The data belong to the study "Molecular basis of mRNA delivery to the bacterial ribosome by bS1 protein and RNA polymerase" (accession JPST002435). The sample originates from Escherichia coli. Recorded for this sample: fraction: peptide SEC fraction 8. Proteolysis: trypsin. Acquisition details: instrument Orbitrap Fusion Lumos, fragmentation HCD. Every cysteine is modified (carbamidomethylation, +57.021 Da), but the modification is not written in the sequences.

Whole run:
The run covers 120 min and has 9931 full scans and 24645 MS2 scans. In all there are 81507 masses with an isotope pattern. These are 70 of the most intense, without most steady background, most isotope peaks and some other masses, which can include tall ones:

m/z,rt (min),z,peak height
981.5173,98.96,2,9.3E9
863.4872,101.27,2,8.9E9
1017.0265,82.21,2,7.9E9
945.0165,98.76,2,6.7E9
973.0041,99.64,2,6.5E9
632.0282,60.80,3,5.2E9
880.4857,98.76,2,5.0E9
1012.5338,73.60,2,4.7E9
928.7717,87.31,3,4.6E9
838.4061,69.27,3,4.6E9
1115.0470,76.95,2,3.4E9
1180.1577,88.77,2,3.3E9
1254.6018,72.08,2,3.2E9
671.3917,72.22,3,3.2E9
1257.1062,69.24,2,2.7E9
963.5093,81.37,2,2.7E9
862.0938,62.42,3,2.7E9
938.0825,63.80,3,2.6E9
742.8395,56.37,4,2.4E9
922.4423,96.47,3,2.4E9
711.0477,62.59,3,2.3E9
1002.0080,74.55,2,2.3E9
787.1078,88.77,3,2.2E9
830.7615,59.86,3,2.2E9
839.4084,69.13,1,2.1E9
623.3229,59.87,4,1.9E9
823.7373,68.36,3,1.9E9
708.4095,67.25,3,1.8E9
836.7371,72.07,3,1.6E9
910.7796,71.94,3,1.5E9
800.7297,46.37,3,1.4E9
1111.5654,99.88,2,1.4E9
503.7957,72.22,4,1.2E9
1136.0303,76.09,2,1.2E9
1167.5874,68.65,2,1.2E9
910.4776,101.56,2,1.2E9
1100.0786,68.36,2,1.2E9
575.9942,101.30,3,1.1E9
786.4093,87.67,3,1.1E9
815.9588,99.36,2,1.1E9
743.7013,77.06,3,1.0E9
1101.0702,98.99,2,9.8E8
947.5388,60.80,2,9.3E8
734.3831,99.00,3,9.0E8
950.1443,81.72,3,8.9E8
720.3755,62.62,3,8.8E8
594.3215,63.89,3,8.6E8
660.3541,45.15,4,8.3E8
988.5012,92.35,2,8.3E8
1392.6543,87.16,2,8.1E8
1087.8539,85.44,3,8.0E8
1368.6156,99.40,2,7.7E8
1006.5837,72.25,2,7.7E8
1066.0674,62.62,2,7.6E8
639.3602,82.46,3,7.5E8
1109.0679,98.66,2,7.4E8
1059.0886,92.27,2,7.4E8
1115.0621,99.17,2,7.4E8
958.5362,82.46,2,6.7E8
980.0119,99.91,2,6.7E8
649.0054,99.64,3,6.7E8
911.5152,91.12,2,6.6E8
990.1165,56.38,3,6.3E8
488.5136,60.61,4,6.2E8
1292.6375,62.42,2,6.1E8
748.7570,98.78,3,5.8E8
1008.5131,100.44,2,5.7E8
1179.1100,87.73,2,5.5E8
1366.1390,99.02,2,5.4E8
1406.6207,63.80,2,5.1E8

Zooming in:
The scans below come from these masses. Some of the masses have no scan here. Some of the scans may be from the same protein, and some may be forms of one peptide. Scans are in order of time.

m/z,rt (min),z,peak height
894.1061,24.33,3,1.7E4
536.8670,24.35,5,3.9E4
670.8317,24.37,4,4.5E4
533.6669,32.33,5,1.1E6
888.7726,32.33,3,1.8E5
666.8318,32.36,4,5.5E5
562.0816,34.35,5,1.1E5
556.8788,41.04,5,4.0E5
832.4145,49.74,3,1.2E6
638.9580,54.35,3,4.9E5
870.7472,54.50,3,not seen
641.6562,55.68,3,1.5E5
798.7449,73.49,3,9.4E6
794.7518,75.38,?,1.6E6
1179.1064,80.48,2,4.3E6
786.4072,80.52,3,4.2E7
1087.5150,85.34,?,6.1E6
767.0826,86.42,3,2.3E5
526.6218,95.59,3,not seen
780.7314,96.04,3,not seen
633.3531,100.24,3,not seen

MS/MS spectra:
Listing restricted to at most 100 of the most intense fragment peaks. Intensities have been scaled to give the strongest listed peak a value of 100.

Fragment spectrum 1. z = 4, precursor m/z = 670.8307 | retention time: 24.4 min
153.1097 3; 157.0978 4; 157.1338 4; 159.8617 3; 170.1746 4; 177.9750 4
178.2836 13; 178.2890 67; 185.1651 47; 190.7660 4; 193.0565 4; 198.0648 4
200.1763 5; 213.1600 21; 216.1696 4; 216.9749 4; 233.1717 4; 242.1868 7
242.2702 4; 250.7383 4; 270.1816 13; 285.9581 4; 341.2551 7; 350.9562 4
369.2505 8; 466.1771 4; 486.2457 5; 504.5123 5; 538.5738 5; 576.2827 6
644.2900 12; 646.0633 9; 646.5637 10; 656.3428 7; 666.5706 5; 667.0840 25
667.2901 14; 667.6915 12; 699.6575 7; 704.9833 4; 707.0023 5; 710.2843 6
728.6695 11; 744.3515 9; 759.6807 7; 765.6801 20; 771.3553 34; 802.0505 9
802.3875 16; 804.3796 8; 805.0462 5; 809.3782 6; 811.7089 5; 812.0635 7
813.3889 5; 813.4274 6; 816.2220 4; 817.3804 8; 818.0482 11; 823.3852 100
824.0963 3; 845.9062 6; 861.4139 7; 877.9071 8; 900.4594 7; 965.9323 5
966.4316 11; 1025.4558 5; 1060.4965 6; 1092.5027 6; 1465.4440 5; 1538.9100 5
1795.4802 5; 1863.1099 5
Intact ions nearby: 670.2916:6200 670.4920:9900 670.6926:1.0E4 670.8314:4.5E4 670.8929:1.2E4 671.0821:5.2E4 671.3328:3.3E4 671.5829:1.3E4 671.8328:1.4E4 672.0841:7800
Annotated peaks: 813.4274 is y7 | 900.4594 is y8 | 809.3782 is y15^2 | 877.9071 is y16^2 | 699.6575 is y19^3 | 1092.5027 is y20^2 | 728.6695 is y20^3 | 771.3553 is y21^3 | 804.3796 is y22^3 | 823.3852 is y23^3 | 646.0633 is y24^4 | 213.1600 is b2 | 270.1816 is b3 | 369.2505 is b4 | 845.9062 is y16-CH4SO^2 | 1060.4965 is y20-CH4SO^2 | 813.3889 is b16-H2O^2 | 185.1651 is a2 | 242.1868 is a3 | 341.2551 is a4 | 666.5706 is parent-NH3^4 | 157.0978 is int(GV)
Candidates: {"VIGVQSENVHGM[+15.9949]AASFHSGEITTHR": "90%"}
Source protein: L-threonine dehydratase catabolic TdcB (tdcB, P0AGF8)

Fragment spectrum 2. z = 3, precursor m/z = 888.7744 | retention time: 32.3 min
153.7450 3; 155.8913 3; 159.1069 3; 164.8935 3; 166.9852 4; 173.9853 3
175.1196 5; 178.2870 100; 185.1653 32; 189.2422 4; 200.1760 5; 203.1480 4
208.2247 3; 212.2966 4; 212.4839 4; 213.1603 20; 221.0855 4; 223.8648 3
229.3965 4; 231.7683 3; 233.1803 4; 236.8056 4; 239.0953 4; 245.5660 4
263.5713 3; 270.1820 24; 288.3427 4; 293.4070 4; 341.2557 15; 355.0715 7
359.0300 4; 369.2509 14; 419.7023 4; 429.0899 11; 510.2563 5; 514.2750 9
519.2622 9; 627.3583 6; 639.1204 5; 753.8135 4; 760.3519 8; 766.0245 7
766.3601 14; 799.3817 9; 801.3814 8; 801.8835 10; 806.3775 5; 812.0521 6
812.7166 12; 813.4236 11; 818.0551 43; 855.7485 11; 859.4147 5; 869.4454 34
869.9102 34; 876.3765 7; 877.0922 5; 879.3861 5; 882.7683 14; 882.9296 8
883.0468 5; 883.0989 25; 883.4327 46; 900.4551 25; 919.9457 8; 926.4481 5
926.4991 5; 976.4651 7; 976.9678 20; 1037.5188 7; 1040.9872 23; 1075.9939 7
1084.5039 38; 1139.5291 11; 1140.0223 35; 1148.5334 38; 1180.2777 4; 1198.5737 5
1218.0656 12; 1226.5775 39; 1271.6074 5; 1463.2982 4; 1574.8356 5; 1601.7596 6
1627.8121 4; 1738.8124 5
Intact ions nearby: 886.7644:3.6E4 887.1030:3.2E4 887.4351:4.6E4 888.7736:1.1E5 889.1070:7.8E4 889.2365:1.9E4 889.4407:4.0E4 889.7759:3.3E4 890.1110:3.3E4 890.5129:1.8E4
Against scan 1, this peptide measures about 15.99 Da lighter. Shared peaks include scan 1's b2, b3, b4, y7 and y8. Shifted by that mass, divided by the ion's charge: scan 1's y15^2 to 801.3814, y16^2 to 869.9102, y20^2 to 1084.5039, y23^3 to 818.0551.
Annotated peaks: 175.1196 is y1 | 514.2750 is y4 | 627.3583 is y5 | 813.4236 is y7 | 900.4551 is y8 | 1037.5188 is y9 | 519.2622 is y9^2 | 1271.6074 is y11 | 1601.7596 is y15 | 801.3814 is y15^2 | 1738.8124 is y16 | 869.9102 is y16^2 | 976.4651 is y18^2 | 1040.9872 is y19^2 | 1084.5039 is y20^2 | 1148.5334 is y21^2 | 1226.5775 is y23^2 | 818.0551 is y23^3 | 855.7485 is y24^3 | 213.1603 is b2 | 270.1820 is b3 | 369.2509 is b4 | 926.4991 is b9 | 882.9296 is b17^2 | 926.4481 is b18^2 | 883.4327 is y8-NH3 | 510.2563 is y9-H2O^2 | 1075.9939 is y20-NH3^2 | 1139.5291 is y21-H2O^2 | 1140.0223 is y21-NH3^2 | 1218.0656 is y23-NH3^2 | 185.1653 is a2 | 341.2557 is a4 | 882.7683 is parent-H2O^3 | 883.0989 is parent-NH3^3 | 801.8835 is y15^2+i
Candidates: {"VIGVQSENVHGMAASFHSGEITTHR": "99%"}
Source protein: L-threonine dehydratase catabolic TdcB (tdcB, P0AGF8)

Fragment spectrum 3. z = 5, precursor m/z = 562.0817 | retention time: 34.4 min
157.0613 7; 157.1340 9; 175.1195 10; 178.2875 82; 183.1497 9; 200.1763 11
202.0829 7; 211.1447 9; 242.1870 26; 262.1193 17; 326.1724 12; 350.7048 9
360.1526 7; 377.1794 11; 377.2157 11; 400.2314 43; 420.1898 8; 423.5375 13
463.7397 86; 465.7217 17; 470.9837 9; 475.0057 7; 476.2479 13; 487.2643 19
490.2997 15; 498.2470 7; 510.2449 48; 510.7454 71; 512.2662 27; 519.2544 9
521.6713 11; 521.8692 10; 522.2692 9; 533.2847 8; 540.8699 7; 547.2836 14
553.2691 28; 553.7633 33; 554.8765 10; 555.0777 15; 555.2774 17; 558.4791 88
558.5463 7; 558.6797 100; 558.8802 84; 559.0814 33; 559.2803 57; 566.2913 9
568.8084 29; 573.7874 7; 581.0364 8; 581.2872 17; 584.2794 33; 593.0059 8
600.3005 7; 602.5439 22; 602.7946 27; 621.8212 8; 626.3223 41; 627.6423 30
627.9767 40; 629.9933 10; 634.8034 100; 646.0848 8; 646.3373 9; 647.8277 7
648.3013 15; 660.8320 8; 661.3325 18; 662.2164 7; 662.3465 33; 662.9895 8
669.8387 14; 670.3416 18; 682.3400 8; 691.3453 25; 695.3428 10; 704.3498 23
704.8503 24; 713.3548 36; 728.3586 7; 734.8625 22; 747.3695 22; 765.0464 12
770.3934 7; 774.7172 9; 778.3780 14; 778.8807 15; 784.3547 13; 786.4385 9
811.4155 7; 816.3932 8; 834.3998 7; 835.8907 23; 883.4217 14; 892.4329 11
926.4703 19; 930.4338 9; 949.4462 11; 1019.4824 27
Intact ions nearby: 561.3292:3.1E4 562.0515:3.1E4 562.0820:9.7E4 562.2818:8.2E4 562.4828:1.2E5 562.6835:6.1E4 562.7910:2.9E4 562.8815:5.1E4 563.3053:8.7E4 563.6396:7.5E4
Annotated peaks: 175.1195 is y1 | 400.2314 is y3 | 487.2643 is y4 | 784.3547 is y6 | 883.4217 is y7 | 510.7454 is y8^2 | 584.2794 is y9^2 | 634.8034 is y10^2 | 423.5375 is y10^3 | 691.3453 is y11^2 | 734.8625 is y12^2 | 778.3780 is y13^2 | 519.2544 is y13^3 | 835.8907 is y14^2 | 892.4329 is y15^2 | 627.6423 is y16^3 | 521.6713 is y22^5 | 926.4703 is b8 | 463.7397 is b8^2 | 512.2662 is b9^2 | 568.8084 is b10^2 | 626.3223 is b11^2 | 669.8387 is b12^2 | 713.3548 is b13^2 | 547.2836 is b15^3 | 728.3586 is b19^3 | 682.3400 is y11-H2O^2 | 660.8320 is b12-H2O^2 | 704.3498 is b13-H2O^2 | 811.4155 is b15-H2O^2 | 558.4791 is parent-H2O^5 | 558.6797 is parent-NH3^5 | 183.1497 is int(PL-CO) | 211.1447 is int(PL) | 326.1724 is int(PLD) | 521.8692 is y22^5+i | 558.8802 is parent-NH3^5+i | 559.0814 is parent-NH3^5+2i | 559.2803 is parent-NH3^5+3i | 627.9767 is y16^3+i | 670.3416 is b12^2+i | 704.8503 is b13-H2O^2+i | 778.8807 is y13^2+i
Candidates: {"SDNKRPLDPLDSSITFHVCHSPQR": "99%"}
Source protein: RecBCD enzyme subunit RecC (recC, P07648)

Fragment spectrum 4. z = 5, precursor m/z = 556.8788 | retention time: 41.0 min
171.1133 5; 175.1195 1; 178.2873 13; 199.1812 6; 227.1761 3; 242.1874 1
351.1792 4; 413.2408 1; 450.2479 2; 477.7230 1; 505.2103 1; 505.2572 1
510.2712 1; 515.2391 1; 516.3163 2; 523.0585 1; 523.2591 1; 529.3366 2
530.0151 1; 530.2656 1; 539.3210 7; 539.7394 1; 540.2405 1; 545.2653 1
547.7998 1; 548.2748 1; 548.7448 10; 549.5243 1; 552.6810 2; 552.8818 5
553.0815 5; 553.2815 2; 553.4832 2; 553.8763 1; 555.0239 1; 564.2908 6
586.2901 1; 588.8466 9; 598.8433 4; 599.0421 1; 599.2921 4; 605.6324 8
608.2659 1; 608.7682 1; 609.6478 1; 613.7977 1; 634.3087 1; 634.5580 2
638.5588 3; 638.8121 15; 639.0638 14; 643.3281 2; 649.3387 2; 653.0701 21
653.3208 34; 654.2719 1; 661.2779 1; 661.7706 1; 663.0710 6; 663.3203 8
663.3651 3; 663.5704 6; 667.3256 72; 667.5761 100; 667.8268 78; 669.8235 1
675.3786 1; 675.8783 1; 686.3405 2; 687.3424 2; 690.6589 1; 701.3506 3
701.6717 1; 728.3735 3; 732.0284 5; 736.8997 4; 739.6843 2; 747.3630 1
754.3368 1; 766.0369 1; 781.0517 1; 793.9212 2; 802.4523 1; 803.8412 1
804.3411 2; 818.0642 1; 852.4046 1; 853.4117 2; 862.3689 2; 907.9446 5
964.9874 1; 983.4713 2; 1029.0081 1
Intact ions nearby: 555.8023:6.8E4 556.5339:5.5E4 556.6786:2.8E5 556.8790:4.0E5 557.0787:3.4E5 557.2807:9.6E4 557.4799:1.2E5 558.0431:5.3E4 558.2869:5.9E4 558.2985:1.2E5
Annotated peaks: 175.1195 is y1 | 450.2479 is y3 | 564.2908 is y4 | 701.3506 is y5 | 351.1792 is y5^2 | 964.9874 is y15^2 | 171.1133 is b2 | 852.4046 is b8
Candidates: {"LGGPNFHEIP[+15.9949]INRPTCPYHNFQR": "10%", "LGGPNFHEIPINRP[+15.9949]TCPYHNFQR": "10%", "LGGPNFHEIPINRPTCP[+15.9949]YHNFQR": "10%", "something else": "70%"}
Source protein: Catalase HPII (katE, P21179), if the peptide is right

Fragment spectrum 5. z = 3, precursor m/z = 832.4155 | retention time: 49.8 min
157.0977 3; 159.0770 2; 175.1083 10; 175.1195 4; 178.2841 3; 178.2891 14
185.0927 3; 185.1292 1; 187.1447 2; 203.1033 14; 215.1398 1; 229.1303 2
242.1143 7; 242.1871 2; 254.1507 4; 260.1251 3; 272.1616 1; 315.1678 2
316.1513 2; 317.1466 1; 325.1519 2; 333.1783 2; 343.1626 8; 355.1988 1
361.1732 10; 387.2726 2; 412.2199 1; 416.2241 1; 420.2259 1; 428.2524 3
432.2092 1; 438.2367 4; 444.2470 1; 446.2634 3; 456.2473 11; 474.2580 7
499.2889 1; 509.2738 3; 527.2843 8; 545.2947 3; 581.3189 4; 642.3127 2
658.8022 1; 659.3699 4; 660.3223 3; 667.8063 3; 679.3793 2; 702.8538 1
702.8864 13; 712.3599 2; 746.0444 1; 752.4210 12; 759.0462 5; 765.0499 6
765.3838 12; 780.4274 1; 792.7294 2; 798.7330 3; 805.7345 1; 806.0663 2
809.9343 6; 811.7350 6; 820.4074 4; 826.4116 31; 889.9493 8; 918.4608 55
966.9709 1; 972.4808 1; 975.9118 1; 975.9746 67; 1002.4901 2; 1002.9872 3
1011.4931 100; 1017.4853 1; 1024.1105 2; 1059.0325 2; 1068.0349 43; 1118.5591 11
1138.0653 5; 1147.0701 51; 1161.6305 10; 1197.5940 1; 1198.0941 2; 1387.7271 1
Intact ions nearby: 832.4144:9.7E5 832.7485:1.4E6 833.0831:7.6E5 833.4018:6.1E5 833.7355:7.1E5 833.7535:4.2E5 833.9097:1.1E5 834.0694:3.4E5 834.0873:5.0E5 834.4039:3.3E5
Annotated peaks: 175.1195 is y1 | 387.2726 is y3 | 679.3793 is y5 | 780.4274 is y6 | 1161.6305 is y10 | 581.3189 is y10^2 | 659.3699 is y11^2 | 702.8864 is y12^2 | 752.4210 is y13^2 | 809.9343 is y14^2 | 889.9493 is y15^2 | 918.4608 is y16^2 | 975.9746 is y17^2 | 1011.4931 is y18^2 | 1068.0349 is y19^2 | 1118.5591 is y20^2 | 746.0444 is y20^3 | 1147.0701 is y21^2 | 765.0499 is y21^3 | 1197.5940 is y22^2 | 798.7330 is y22^3 | 203.1033 is b2 | 260.1251 is b3 | 361.1732 is b4 | 474.2580 is b5 | 545.2947 is b6 | 660.3223 is b7 | 667.8063 is b13^2 | 499.2889 is y4-NH3 | 1387.7271 is y12-NH3 | 966.9709 is y17-H2O^2 | 1002.4901 is y18-H2O^2 | 1002.9872 is y18-NH3^2 | 1059.0325 is y19-H2O^2 | 1138.0653 is y21-H2O^2 | 185.0927 is b2-H2O | 242.1143 is b3-H2O | 343.1626 is b4-H2O | 456.2473 is b5-H2O | 527.2843 is b6-H2O | 642.3127 is b7-H2O | 658.8022 is b13-H2O^2 | 175.1083 is a2 | 333.1783 is a4 | 446.2634 is a5 | 826.4116 is parent-H2O^3 | 159.0770 is int(TG) | 185.1292 is int(LA) | 187.1447 is int(TL-CO) | 215.1398 is int(TL) | 254.1507 is int(GTL-H2O) | 272.1616 is int(GTL) | 765.3838 is y21^3+i | 1198.0941 is y22^2+i
Candidates: {"TTGTLADGCDVSRPGNLTYEIVR": "99%"}
Source protein: L-threonine dehydratase catabolic TdcB (tdcB, P0AGF8)

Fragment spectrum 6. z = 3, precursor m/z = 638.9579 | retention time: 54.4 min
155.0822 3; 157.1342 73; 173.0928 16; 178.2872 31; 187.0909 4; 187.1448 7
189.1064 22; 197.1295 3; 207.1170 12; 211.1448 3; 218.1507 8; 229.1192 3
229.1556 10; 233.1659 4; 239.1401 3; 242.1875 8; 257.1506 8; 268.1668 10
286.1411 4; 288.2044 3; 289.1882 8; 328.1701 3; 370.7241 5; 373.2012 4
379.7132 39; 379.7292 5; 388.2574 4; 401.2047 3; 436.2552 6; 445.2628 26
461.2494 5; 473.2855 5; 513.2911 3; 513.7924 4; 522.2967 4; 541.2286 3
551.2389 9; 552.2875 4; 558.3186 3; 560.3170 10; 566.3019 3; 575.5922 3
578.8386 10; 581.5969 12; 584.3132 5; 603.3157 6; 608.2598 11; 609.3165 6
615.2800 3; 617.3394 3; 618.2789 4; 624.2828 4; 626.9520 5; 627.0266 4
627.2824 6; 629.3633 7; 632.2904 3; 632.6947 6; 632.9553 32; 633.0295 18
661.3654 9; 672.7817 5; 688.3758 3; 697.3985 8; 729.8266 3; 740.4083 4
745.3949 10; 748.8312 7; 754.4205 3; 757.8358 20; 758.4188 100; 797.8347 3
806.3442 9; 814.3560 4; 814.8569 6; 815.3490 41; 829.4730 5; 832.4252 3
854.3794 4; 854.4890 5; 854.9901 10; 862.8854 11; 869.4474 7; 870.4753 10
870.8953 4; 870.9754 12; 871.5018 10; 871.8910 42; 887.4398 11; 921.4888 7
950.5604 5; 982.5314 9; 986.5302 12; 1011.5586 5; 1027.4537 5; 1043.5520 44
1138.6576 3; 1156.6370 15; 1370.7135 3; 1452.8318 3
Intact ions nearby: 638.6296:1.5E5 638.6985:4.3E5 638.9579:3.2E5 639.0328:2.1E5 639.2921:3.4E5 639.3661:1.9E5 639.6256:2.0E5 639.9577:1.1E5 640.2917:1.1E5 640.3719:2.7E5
Annotated peaks: -
Candidates: no reliable match

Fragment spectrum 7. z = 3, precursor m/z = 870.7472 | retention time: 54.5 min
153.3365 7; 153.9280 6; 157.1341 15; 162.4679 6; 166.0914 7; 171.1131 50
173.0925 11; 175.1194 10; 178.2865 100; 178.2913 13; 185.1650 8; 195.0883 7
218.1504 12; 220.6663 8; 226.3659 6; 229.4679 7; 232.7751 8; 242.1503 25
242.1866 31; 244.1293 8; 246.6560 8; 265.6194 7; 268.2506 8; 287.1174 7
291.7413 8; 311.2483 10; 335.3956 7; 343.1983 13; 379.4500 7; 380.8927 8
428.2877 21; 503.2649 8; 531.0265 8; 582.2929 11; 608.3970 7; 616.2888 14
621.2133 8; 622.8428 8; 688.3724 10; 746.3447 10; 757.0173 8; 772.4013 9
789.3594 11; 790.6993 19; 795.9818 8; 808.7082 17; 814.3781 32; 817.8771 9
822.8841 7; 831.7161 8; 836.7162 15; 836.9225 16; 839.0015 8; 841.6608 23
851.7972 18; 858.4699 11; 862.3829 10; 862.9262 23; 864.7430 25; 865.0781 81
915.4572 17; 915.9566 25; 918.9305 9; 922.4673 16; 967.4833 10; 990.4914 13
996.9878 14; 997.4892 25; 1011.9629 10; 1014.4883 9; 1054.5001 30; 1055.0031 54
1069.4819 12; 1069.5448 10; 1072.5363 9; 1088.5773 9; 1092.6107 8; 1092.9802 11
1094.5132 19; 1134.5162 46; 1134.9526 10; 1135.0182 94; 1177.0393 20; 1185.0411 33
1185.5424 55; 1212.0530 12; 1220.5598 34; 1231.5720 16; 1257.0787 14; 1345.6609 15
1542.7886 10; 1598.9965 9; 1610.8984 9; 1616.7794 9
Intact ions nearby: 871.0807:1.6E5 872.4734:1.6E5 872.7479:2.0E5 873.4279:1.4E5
Annotated peaks: 218.1504 is y2 | 922.4673 is y8 | 1094.5132 is y10 | 1231.5720 is y11 | 616.2888 is y11^2 | 1542.7886 is y14 | 915.4572 is y17^2 | 996.9878 is y18^2 | 1054.5001 is y19^2 | 1134.5162 is y20^2 | 1185.0411 is y21^2 | 1220.5598 is y22^2 | 171.1131 is b2 | 242.1503 is b3 | 343.1983 is b4 | 1212.0530 is y22-NH3^2 | 864.7430 is parent-H2O^3 | 244.1293 is int(AAT) | 915.9566 is y17^2+i | 997.4892 is y18^2+i | 1055.0031 is y19^2+i | 1135.0182 is y20^2+i | 1185.5424 is y21^2+i
Candidates: {"VAATCDYSAEVVLHGDNFNDTIAK": "90%"}
Source protein: L-threonine dehydratase catabolic TdcB (tdcB, P0AGF8)

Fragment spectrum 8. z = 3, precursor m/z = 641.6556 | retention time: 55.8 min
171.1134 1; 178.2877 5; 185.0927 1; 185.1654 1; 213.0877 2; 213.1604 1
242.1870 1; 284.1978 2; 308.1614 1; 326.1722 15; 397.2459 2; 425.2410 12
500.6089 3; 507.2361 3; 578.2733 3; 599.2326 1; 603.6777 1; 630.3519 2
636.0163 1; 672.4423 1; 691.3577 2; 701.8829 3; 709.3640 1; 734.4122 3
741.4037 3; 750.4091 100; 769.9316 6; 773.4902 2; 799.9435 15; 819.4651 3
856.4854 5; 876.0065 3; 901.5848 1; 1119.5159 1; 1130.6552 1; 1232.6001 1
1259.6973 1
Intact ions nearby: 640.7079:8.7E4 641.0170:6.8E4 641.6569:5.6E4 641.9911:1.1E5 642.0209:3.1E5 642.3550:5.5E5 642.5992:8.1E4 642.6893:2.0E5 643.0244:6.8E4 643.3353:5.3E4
Annotated peaks: 507.2361 is y5 | 578.2733 is y6 | 691.3577 is y7 | 709.3640 is y15^2 | 1119.5159 is b11 | 1232.6001 is b12
Candidates: {"VFMQPASE[+14.0157]GTGIIAGGAM[+15.9949]R": "35%", "something else": "65%"}
Source protein: Small ribosomal subunit protein uS5 (rpsE, P0A7W3), if the peptide is right

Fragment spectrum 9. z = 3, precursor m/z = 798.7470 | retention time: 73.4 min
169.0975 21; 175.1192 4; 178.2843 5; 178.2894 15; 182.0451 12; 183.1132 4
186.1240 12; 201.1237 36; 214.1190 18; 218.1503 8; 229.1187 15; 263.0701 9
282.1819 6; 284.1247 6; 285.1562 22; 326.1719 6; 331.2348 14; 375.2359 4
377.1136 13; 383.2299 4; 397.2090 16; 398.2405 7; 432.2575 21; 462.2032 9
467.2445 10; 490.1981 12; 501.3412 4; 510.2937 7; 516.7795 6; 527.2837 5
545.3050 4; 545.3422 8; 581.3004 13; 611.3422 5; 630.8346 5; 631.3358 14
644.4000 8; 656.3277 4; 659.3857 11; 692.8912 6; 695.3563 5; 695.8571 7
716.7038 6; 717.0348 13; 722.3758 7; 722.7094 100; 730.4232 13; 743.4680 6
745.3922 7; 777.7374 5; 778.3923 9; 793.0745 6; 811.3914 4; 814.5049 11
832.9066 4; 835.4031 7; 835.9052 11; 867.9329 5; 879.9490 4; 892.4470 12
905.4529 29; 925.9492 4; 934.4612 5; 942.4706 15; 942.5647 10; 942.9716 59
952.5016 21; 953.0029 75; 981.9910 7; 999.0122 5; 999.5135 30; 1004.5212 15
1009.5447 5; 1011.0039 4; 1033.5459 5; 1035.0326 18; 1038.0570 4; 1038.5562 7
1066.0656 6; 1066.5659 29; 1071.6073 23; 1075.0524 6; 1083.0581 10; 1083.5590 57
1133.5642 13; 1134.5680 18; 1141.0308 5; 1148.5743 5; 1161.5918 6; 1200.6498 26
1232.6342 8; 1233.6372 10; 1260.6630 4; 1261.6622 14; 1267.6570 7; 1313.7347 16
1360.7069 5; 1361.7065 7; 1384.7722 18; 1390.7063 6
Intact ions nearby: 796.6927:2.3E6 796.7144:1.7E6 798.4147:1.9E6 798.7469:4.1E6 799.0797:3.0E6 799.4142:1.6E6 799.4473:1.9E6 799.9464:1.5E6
Annotated peaks: -
Candidates: no confident match

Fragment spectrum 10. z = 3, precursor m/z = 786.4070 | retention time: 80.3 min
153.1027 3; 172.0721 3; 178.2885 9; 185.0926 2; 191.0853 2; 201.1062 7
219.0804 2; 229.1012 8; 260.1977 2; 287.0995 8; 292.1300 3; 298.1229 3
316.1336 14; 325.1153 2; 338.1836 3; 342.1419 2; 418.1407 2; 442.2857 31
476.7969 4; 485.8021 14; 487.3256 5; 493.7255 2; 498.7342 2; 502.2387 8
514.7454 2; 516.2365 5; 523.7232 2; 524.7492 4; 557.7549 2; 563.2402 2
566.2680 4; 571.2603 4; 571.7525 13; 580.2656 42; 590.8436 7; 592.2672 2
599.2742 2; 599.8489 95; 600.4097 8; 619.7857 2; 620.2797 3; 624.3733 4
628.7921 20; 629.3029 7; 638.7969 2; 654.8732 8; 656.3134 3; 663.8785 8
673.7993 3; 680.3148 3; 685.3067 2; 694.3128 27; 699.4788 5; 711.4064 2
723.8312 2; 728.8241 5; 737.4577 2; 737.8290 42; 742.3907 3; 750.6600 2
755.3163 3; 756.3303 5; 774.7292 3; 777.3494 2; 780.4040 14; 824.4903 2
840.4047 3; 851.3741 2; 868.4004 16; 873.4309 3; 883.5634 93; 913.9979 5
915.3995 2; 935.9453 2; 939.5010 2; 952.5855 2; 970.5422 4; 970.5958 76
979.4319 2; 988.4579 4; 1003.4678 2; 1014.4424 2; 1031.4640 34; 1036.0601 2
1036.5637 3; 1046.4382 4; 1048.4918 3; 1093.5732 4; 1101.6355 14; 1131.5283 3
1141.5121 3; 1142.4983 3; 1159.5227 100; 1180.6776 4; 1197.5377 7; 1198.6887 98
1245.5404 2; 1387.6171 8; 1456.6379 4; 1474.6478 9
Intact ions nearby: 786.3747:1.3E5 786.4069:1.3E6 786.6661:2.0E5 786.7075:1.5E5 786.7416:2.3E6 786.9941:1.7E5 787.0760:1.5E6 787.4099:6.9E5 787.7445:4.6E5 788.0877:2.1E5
Annotated peaks: 260.1977 is y2 | 487.3256 is y4 | 600.4097 is y5 | 699.4788 is y6 | 883.5634 is y8 | 442.2857 is y8^2 | 970.5958 is y9 | 485.8021 is y9^2 | 1101.6355 is y10 | 1198.6887 is y11 | 599.8489 is y11^2 | 663.8785 is y12^2 | 913.9979 is y16^2 | 970.5422 is y17^2 | 1036.0601 is y18^2 | 1093.5732 is y19^2 | 172.0721 is b2 | 287.0995 is b3 | 418.1407 is b4 | 755.3163 is b7 | 868.4004 is b8 | 1031.4640 is b9 | 516.2365 is b9^2 | 1159.5227 is b10 | 580.2656 is b10^2 | 628.7921 is b11^2 | 1387.6171 is b12 | 694.3128 is b12^2 | 1474.6478 is b13 | 737.8290 is b13^2 | 935.9453 is b17^2 | 952.5855 is y9-H2O | 476.7969 is y9-H2O^2 | 1180.6776 is y11-H2O | 590.8436 is y11-H2O^2 | 654.8732 is y12-H2O^2 | 851.3741 is b8-NH3 | 1014.4424 is b9-NH3 | 1141.5121 is b10-H2O | 1142.4983 is b10-NH3 | 571.2603 is b10-H2O^2 | 571.7525 is b10-NH3^2 | 619.7857 is b11-H2O^2 | 620.2797 is b11-NH3^2 | 685.3067 is b12-H2O^2 | 1456.6379 is b13-H2O | 728.8241 is b13-H2O^2 | 777.3494 is b14-H2O^2 | 840.4047 is a8 | 1003.4678 is a9 | 1131.5283 is a10 | 780.4040 is parent-H2O^3 | 185.0926 is int(SP) | 191.0853 is int(MS-CO) | 201.1062 is int(PM-CO) | 219.0804 is int(MS) | 229.1012 is int(PM) | 292.1300 is int(YQ) | 298.1229 is int(PMS-H2O) | 316.1336 is int(PMS) | 338.1836 is int(ISH) | 624.3733 is int(PSVLNL) | 1036.5637 is y18^2+i
Candidates: {"GNDMISHLYQPMSPSVLNLIK": "99%"}
Source protein: Phosphoenolpyruvate-protein phosphotransferase (ptsI, P08839)

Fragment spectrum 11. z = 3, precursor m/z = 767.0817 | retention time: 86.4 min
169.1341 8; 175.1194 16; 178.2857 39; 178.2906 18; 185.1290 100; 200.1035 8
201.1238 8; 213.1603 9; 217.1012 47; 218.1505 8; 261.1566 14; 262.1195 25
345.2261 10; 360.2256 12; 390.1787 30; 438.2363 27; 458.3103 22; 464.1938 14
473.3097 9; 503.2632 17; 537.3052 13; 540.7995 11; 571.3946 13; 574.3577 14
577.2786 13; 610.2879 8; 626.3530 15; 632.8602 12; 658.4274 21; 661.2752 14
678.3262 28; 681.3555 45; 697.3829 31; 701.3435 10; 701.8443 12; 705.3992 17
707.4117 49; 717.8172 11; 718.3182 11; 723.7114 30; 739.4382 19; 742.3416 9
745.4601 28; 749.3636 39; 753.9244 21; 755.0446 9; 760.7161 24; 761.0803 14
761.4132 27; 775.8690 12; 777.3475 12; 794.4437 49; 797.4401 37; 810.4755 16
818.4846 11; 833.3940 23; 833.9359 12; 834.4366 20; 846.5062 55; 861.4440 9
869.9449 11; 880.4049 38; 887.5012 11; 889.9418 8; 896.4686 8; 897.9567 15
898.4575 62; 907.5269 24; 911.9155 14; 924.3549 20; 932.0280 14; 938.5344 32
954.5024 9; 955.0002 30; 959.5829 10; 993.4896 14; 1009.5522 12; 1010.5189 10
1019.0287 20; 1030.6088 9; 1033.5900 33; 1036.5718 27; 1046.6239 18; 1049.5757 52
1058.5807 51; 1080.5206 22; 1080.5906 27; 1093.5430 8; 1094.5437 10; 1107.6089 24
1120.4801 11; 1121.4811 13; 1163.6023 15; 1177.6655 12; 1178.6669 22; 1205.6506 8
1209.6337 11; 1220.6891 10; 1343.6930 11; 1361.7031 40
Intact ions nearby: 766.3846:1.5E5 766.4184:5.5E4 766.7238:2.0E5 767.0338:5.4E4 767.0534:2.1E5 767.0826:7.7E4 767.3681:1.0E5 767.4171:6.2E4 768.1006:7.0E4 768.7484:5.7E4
Annotated peaks: 261.1566 is y2 | 360.2256 is y3 | 473.3097 is y4 | 574.3577 is y5 | 705.3992 is y6 | 818.4846 is y7 | 1163.6023 is y10 | 1361.7031 is y12 | 681.3555 is y12^2 | 213.1603 is b2 | 626.3530 is b6 | 739.4382 is b7 | 810.4755 is b8 | 938.5344 is b9 | 1343.6930 is y12-H2O | 537.3052 is b5-H2O | 761.0803 is parent-H2O^3 | 761.4132 is parent-NH3^3
Candidates: {"VLAE[+14.0157]QALAQPTTDELMTLVNK": "85%", "something else": "15%"}
Source protein: Phosphoenolpyruvate-protein phosphotransferase (ptsI, P08839)

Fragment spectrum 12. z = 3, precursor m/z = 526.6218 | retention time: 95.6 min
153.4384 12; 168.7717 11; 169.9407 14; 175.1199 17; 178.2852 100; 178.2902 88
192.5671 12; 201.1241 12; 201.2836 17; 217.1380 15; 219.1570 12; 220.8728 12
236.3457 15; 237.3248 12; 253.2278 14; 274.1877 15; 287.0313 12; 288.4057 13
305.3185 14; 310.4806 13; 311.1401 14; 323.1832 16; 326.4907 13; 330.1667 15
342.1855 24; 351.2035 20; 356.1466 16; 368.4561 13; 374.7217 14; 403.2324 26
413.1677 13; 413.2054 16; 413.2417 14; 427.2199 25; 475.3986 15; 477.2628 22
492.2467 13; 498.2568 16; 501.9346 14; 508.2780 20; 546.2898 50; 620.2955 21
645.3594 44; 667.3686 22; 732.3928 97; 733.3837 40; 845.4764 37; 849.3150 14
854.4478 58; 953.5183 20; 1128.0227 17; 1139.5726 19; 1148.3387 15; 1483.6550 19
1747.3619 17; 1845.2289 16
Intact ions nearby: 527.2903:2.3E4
Annotated peaks: 175.1199 is y1 | 274.1877 is y2 | 403.2324 is y3 | 546.2898 is y4 | 645.3594 is y5 | 323.1832 is y5^2 | 732.3928 is y6 | 845.4764 is y7 | 667.3686 is y11^2 | 620.2955 is b5 | 733.3837 is b6 | 217.1380 is a2 | 330.1667 is int(SVE[+14.0157]) | 342.1855 is int(PMI)
Candidates: {"IMFPMIISVE[+14.0157]EVR": "85%", "something else": "15%"}
Source protein: Phosphoenolpyruvate-protein phosphotransferase (ptsI, P08839)

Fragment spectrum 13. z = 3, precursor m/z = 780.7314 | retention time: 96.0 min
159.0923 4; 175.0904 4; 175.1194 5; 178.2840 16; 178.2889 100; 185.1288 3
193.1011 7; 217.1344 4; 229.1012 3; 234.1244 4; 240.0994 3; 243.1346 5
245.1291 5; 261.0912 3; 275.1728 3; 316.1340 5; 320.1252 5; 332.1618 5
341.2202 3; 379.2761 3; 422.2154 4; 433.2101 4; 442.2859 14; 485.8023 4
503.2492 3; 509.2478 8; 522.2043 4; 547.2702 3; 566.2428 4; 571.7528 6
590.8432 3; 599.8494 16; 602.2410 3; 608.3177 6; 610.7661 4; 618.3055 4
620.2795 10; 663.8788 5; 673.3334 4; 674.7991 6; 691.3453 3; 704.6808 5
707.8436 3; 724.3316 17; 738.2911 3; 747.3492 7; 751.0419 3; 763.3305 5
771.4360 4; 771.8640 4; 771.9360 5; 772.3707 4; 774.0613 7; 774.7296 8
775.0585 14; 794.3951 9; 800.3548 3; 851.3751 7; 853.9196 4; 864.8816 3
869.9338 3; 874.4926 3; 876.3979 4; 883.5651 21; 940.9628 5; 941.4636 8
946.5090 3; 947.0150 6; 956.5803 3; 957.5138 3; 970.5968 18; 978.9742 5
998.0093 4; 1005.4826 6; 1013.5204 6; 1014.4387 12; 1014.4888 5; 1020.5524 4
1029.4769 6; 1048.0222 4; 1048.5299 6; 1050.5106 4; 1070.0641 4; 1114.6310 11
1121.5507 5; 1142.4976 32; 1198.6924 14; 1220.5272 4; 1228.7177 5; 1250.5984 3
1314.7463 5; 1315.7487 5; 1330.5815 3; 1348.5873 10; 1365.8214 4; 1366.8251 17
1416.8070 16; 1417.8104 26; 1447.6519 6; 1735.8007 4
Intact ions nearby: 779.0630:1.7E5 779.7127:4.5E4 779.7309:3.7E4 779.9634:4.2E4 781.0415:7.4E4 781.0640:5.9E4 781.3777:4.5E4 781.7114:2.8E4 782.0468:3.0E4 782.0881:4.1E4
Annotated peaks: 883.5651 is y8 | 442.2859 is y8^2 | 970.5968 is y9 | 485.8023 is y9^2 | 1198.6924 is y11 | 599.8494 is y11^2 | 663.8788 is y12^2 | 738.2911 is b7 | 851.3751 is b8 | 1014.4387 is b9 | 1142.4976 is b10 | 571.7528 is b10^2 | 620.2795 is b11^2 | 590.8432 is y11-H2O^2 | 774.7296 is parent-H2O^3 | 775.0585 is parent-NH3^3 | 316.1340 is int(PMS) | 341.2202 is int(LNL)
Candidates: {"GN[-17.0265]DMISHLYQPMSPSVLNLIK": "35%", "something else": "65%"}
Source protein: Phosphoenolpyruvate-protein phosphotransferase (ptsI, P08839), if the peptide is right

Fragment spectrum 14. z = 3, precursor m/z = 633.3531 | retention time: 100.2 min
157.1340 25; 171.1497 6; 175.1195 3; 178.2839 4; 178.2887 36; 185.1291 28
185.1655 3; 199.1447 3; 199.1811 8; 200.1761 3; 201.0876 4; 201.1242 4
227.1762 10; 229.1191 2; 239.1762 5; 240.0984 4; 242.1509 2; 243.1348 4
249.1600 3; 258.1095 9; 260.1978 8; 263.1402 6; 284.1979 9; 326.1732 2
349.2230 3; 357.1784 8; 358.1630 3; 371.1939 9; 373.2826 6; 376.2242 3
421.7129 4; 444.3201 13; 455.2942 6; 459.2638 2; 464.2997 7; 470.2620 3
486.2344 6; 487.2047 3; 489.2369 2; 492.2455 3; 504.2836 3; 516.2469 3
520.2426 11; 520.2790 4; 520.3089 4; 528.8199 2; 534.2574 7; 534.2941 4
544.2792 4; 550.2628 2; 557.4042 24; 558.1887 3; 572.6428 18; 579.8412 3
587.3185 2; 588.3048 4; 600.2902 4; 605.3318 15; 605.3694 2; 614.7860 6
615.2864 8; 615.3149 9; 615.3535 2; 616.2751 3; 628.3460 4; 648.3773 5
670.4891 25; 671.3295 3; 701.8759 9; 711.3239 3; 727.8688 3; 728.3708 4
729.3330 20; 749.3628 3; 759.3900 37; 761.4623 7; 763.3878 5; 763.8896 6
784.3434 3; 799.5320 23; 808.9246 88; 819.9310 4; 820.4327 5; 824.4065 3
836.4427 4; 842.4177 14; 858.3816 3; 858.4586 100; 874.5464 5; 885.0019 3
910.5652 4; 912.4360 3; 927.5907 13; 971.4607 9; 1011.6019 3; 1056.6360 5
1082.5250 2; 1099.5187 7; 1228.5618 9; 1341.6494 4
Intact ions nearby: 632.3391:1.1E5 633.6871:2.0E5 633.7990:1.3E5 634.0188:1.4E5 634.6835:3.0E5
Annotated peaks: 260.1978 is y2 | 373.2826 is y3 | 444.3201 is y4 | 557.4042 is y5 | 670.4891 is y6 | 799.5320 is y7 | 927.5907 is y8 | 464.2997 is y8^2 | 1056.6360 is y9 | 528.8199 is y9^2 | 836.4427 is y14^2 | 227.1762 is b2 | 600.2902 is b5 | 729.3330 is b6 | 842.4177 is b7 | 971.4607 is b8 | 1099.5187 is b9 | 1228.5618 is b10 | 1341.6494 is b11 | 910.5652 is y8-NH3 | 455.2942 is y8-H2O^2 | 520.3089 is y9-NH3^2 | 711.3239 is b6-H2O | 824.4065 is b7-H2O | 199.1811 is a2 | 358.1630 is int(LED) | 371.1939 is int(LEQ) | 487.2047 is int(LEDE)
Candidates: {"LLEDEELEQEIIALIK": "99%"}
Source protein: Phosphoenolpyruvate-protein phosphotransferase (ptsI, P08839)

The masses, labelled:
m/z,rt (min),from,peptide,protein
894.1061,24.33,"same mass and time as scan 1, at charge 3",VIGVQSENVHGM[+15.9949]AASFHSGEITTHR,tdcB
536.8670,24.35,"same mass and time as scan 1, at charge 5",VIGVQSENVHGM[+15.9949]AASFHSGEITTHR,tdcB
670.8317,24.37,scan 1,VIGVQSENVHGM[+15.9949]AASFHSGEITTHR,tdcB
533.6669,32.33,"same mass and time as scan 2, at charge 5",VIGVQSENVHGMAASFHSGEITTHR,tdcB
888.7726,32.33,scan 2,VIGVQSENVHGMAASFHSGEITTHR,tdcB
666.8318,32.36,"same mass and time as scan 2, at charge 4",VIGVQSENVHGMAASFHSGEITTHR,tdcB
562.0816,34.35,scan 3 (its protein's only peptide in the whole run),SDNKRPLDPLDSSITFHVCHSPQR,recC (rests on one peptide)
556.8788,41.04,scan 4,LGGPNFHEIP[+15.9949]INRPTCPYHNFQR (only a guess),"katE, if the peptide is right"
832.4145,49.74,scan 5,TTGTLADGCDVSRPGNLTYEIVR,tdcB
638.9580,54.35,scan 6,unknown,-
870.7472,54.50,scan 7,VAATCDYSAEVVLHGDNFNDTIAK,tdcB
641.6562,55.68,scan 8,VFMQPASE[+14.0157]GTGIIAGGAM[+15.9949]R (only a guess),"rpsE, if the peptide is right"
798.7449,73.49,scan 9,unknown,-
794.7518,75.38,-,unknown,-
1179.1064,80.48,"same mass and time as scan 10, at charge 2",GNDMISHLYQPMSPSVLNLIK,ptsI
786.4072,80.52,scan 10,GNDMISHLYQPMSPSVLNLIK,ptsI
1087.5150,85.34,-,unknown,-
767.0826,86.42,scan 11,VLAE[+14.0157]QALAQPTTDELMTLVNK,ptsI
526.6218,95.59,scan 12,IMFPMIISVE[+14.0157]EVR,ptsI
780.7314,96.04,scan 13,GN[-17.0265]DMISHLYQPMSPSVLNLIK (only a guess),"ptsI, if the peptide is right"
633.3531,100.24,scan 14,LLEDEELEQEIIALIK,ptsI

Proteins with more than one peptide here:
- Scans 1, 2, 5 and 7: 3 peptides of L-threonine dehydratase catabolic TdcB (tdcB, P0AGF8). These scans cover residues 114-137 and 205-252 of its 329 residues.
- Scans 10, 11, 12 and 14: 4 peptides of Phosphoenolpyruvate-protein phosphotransferase (ptsI, P08839). These scans cover residues 79-94, 388-400, 466-486 and 547-567 of its 575 residues. Scan 13 may belong here too.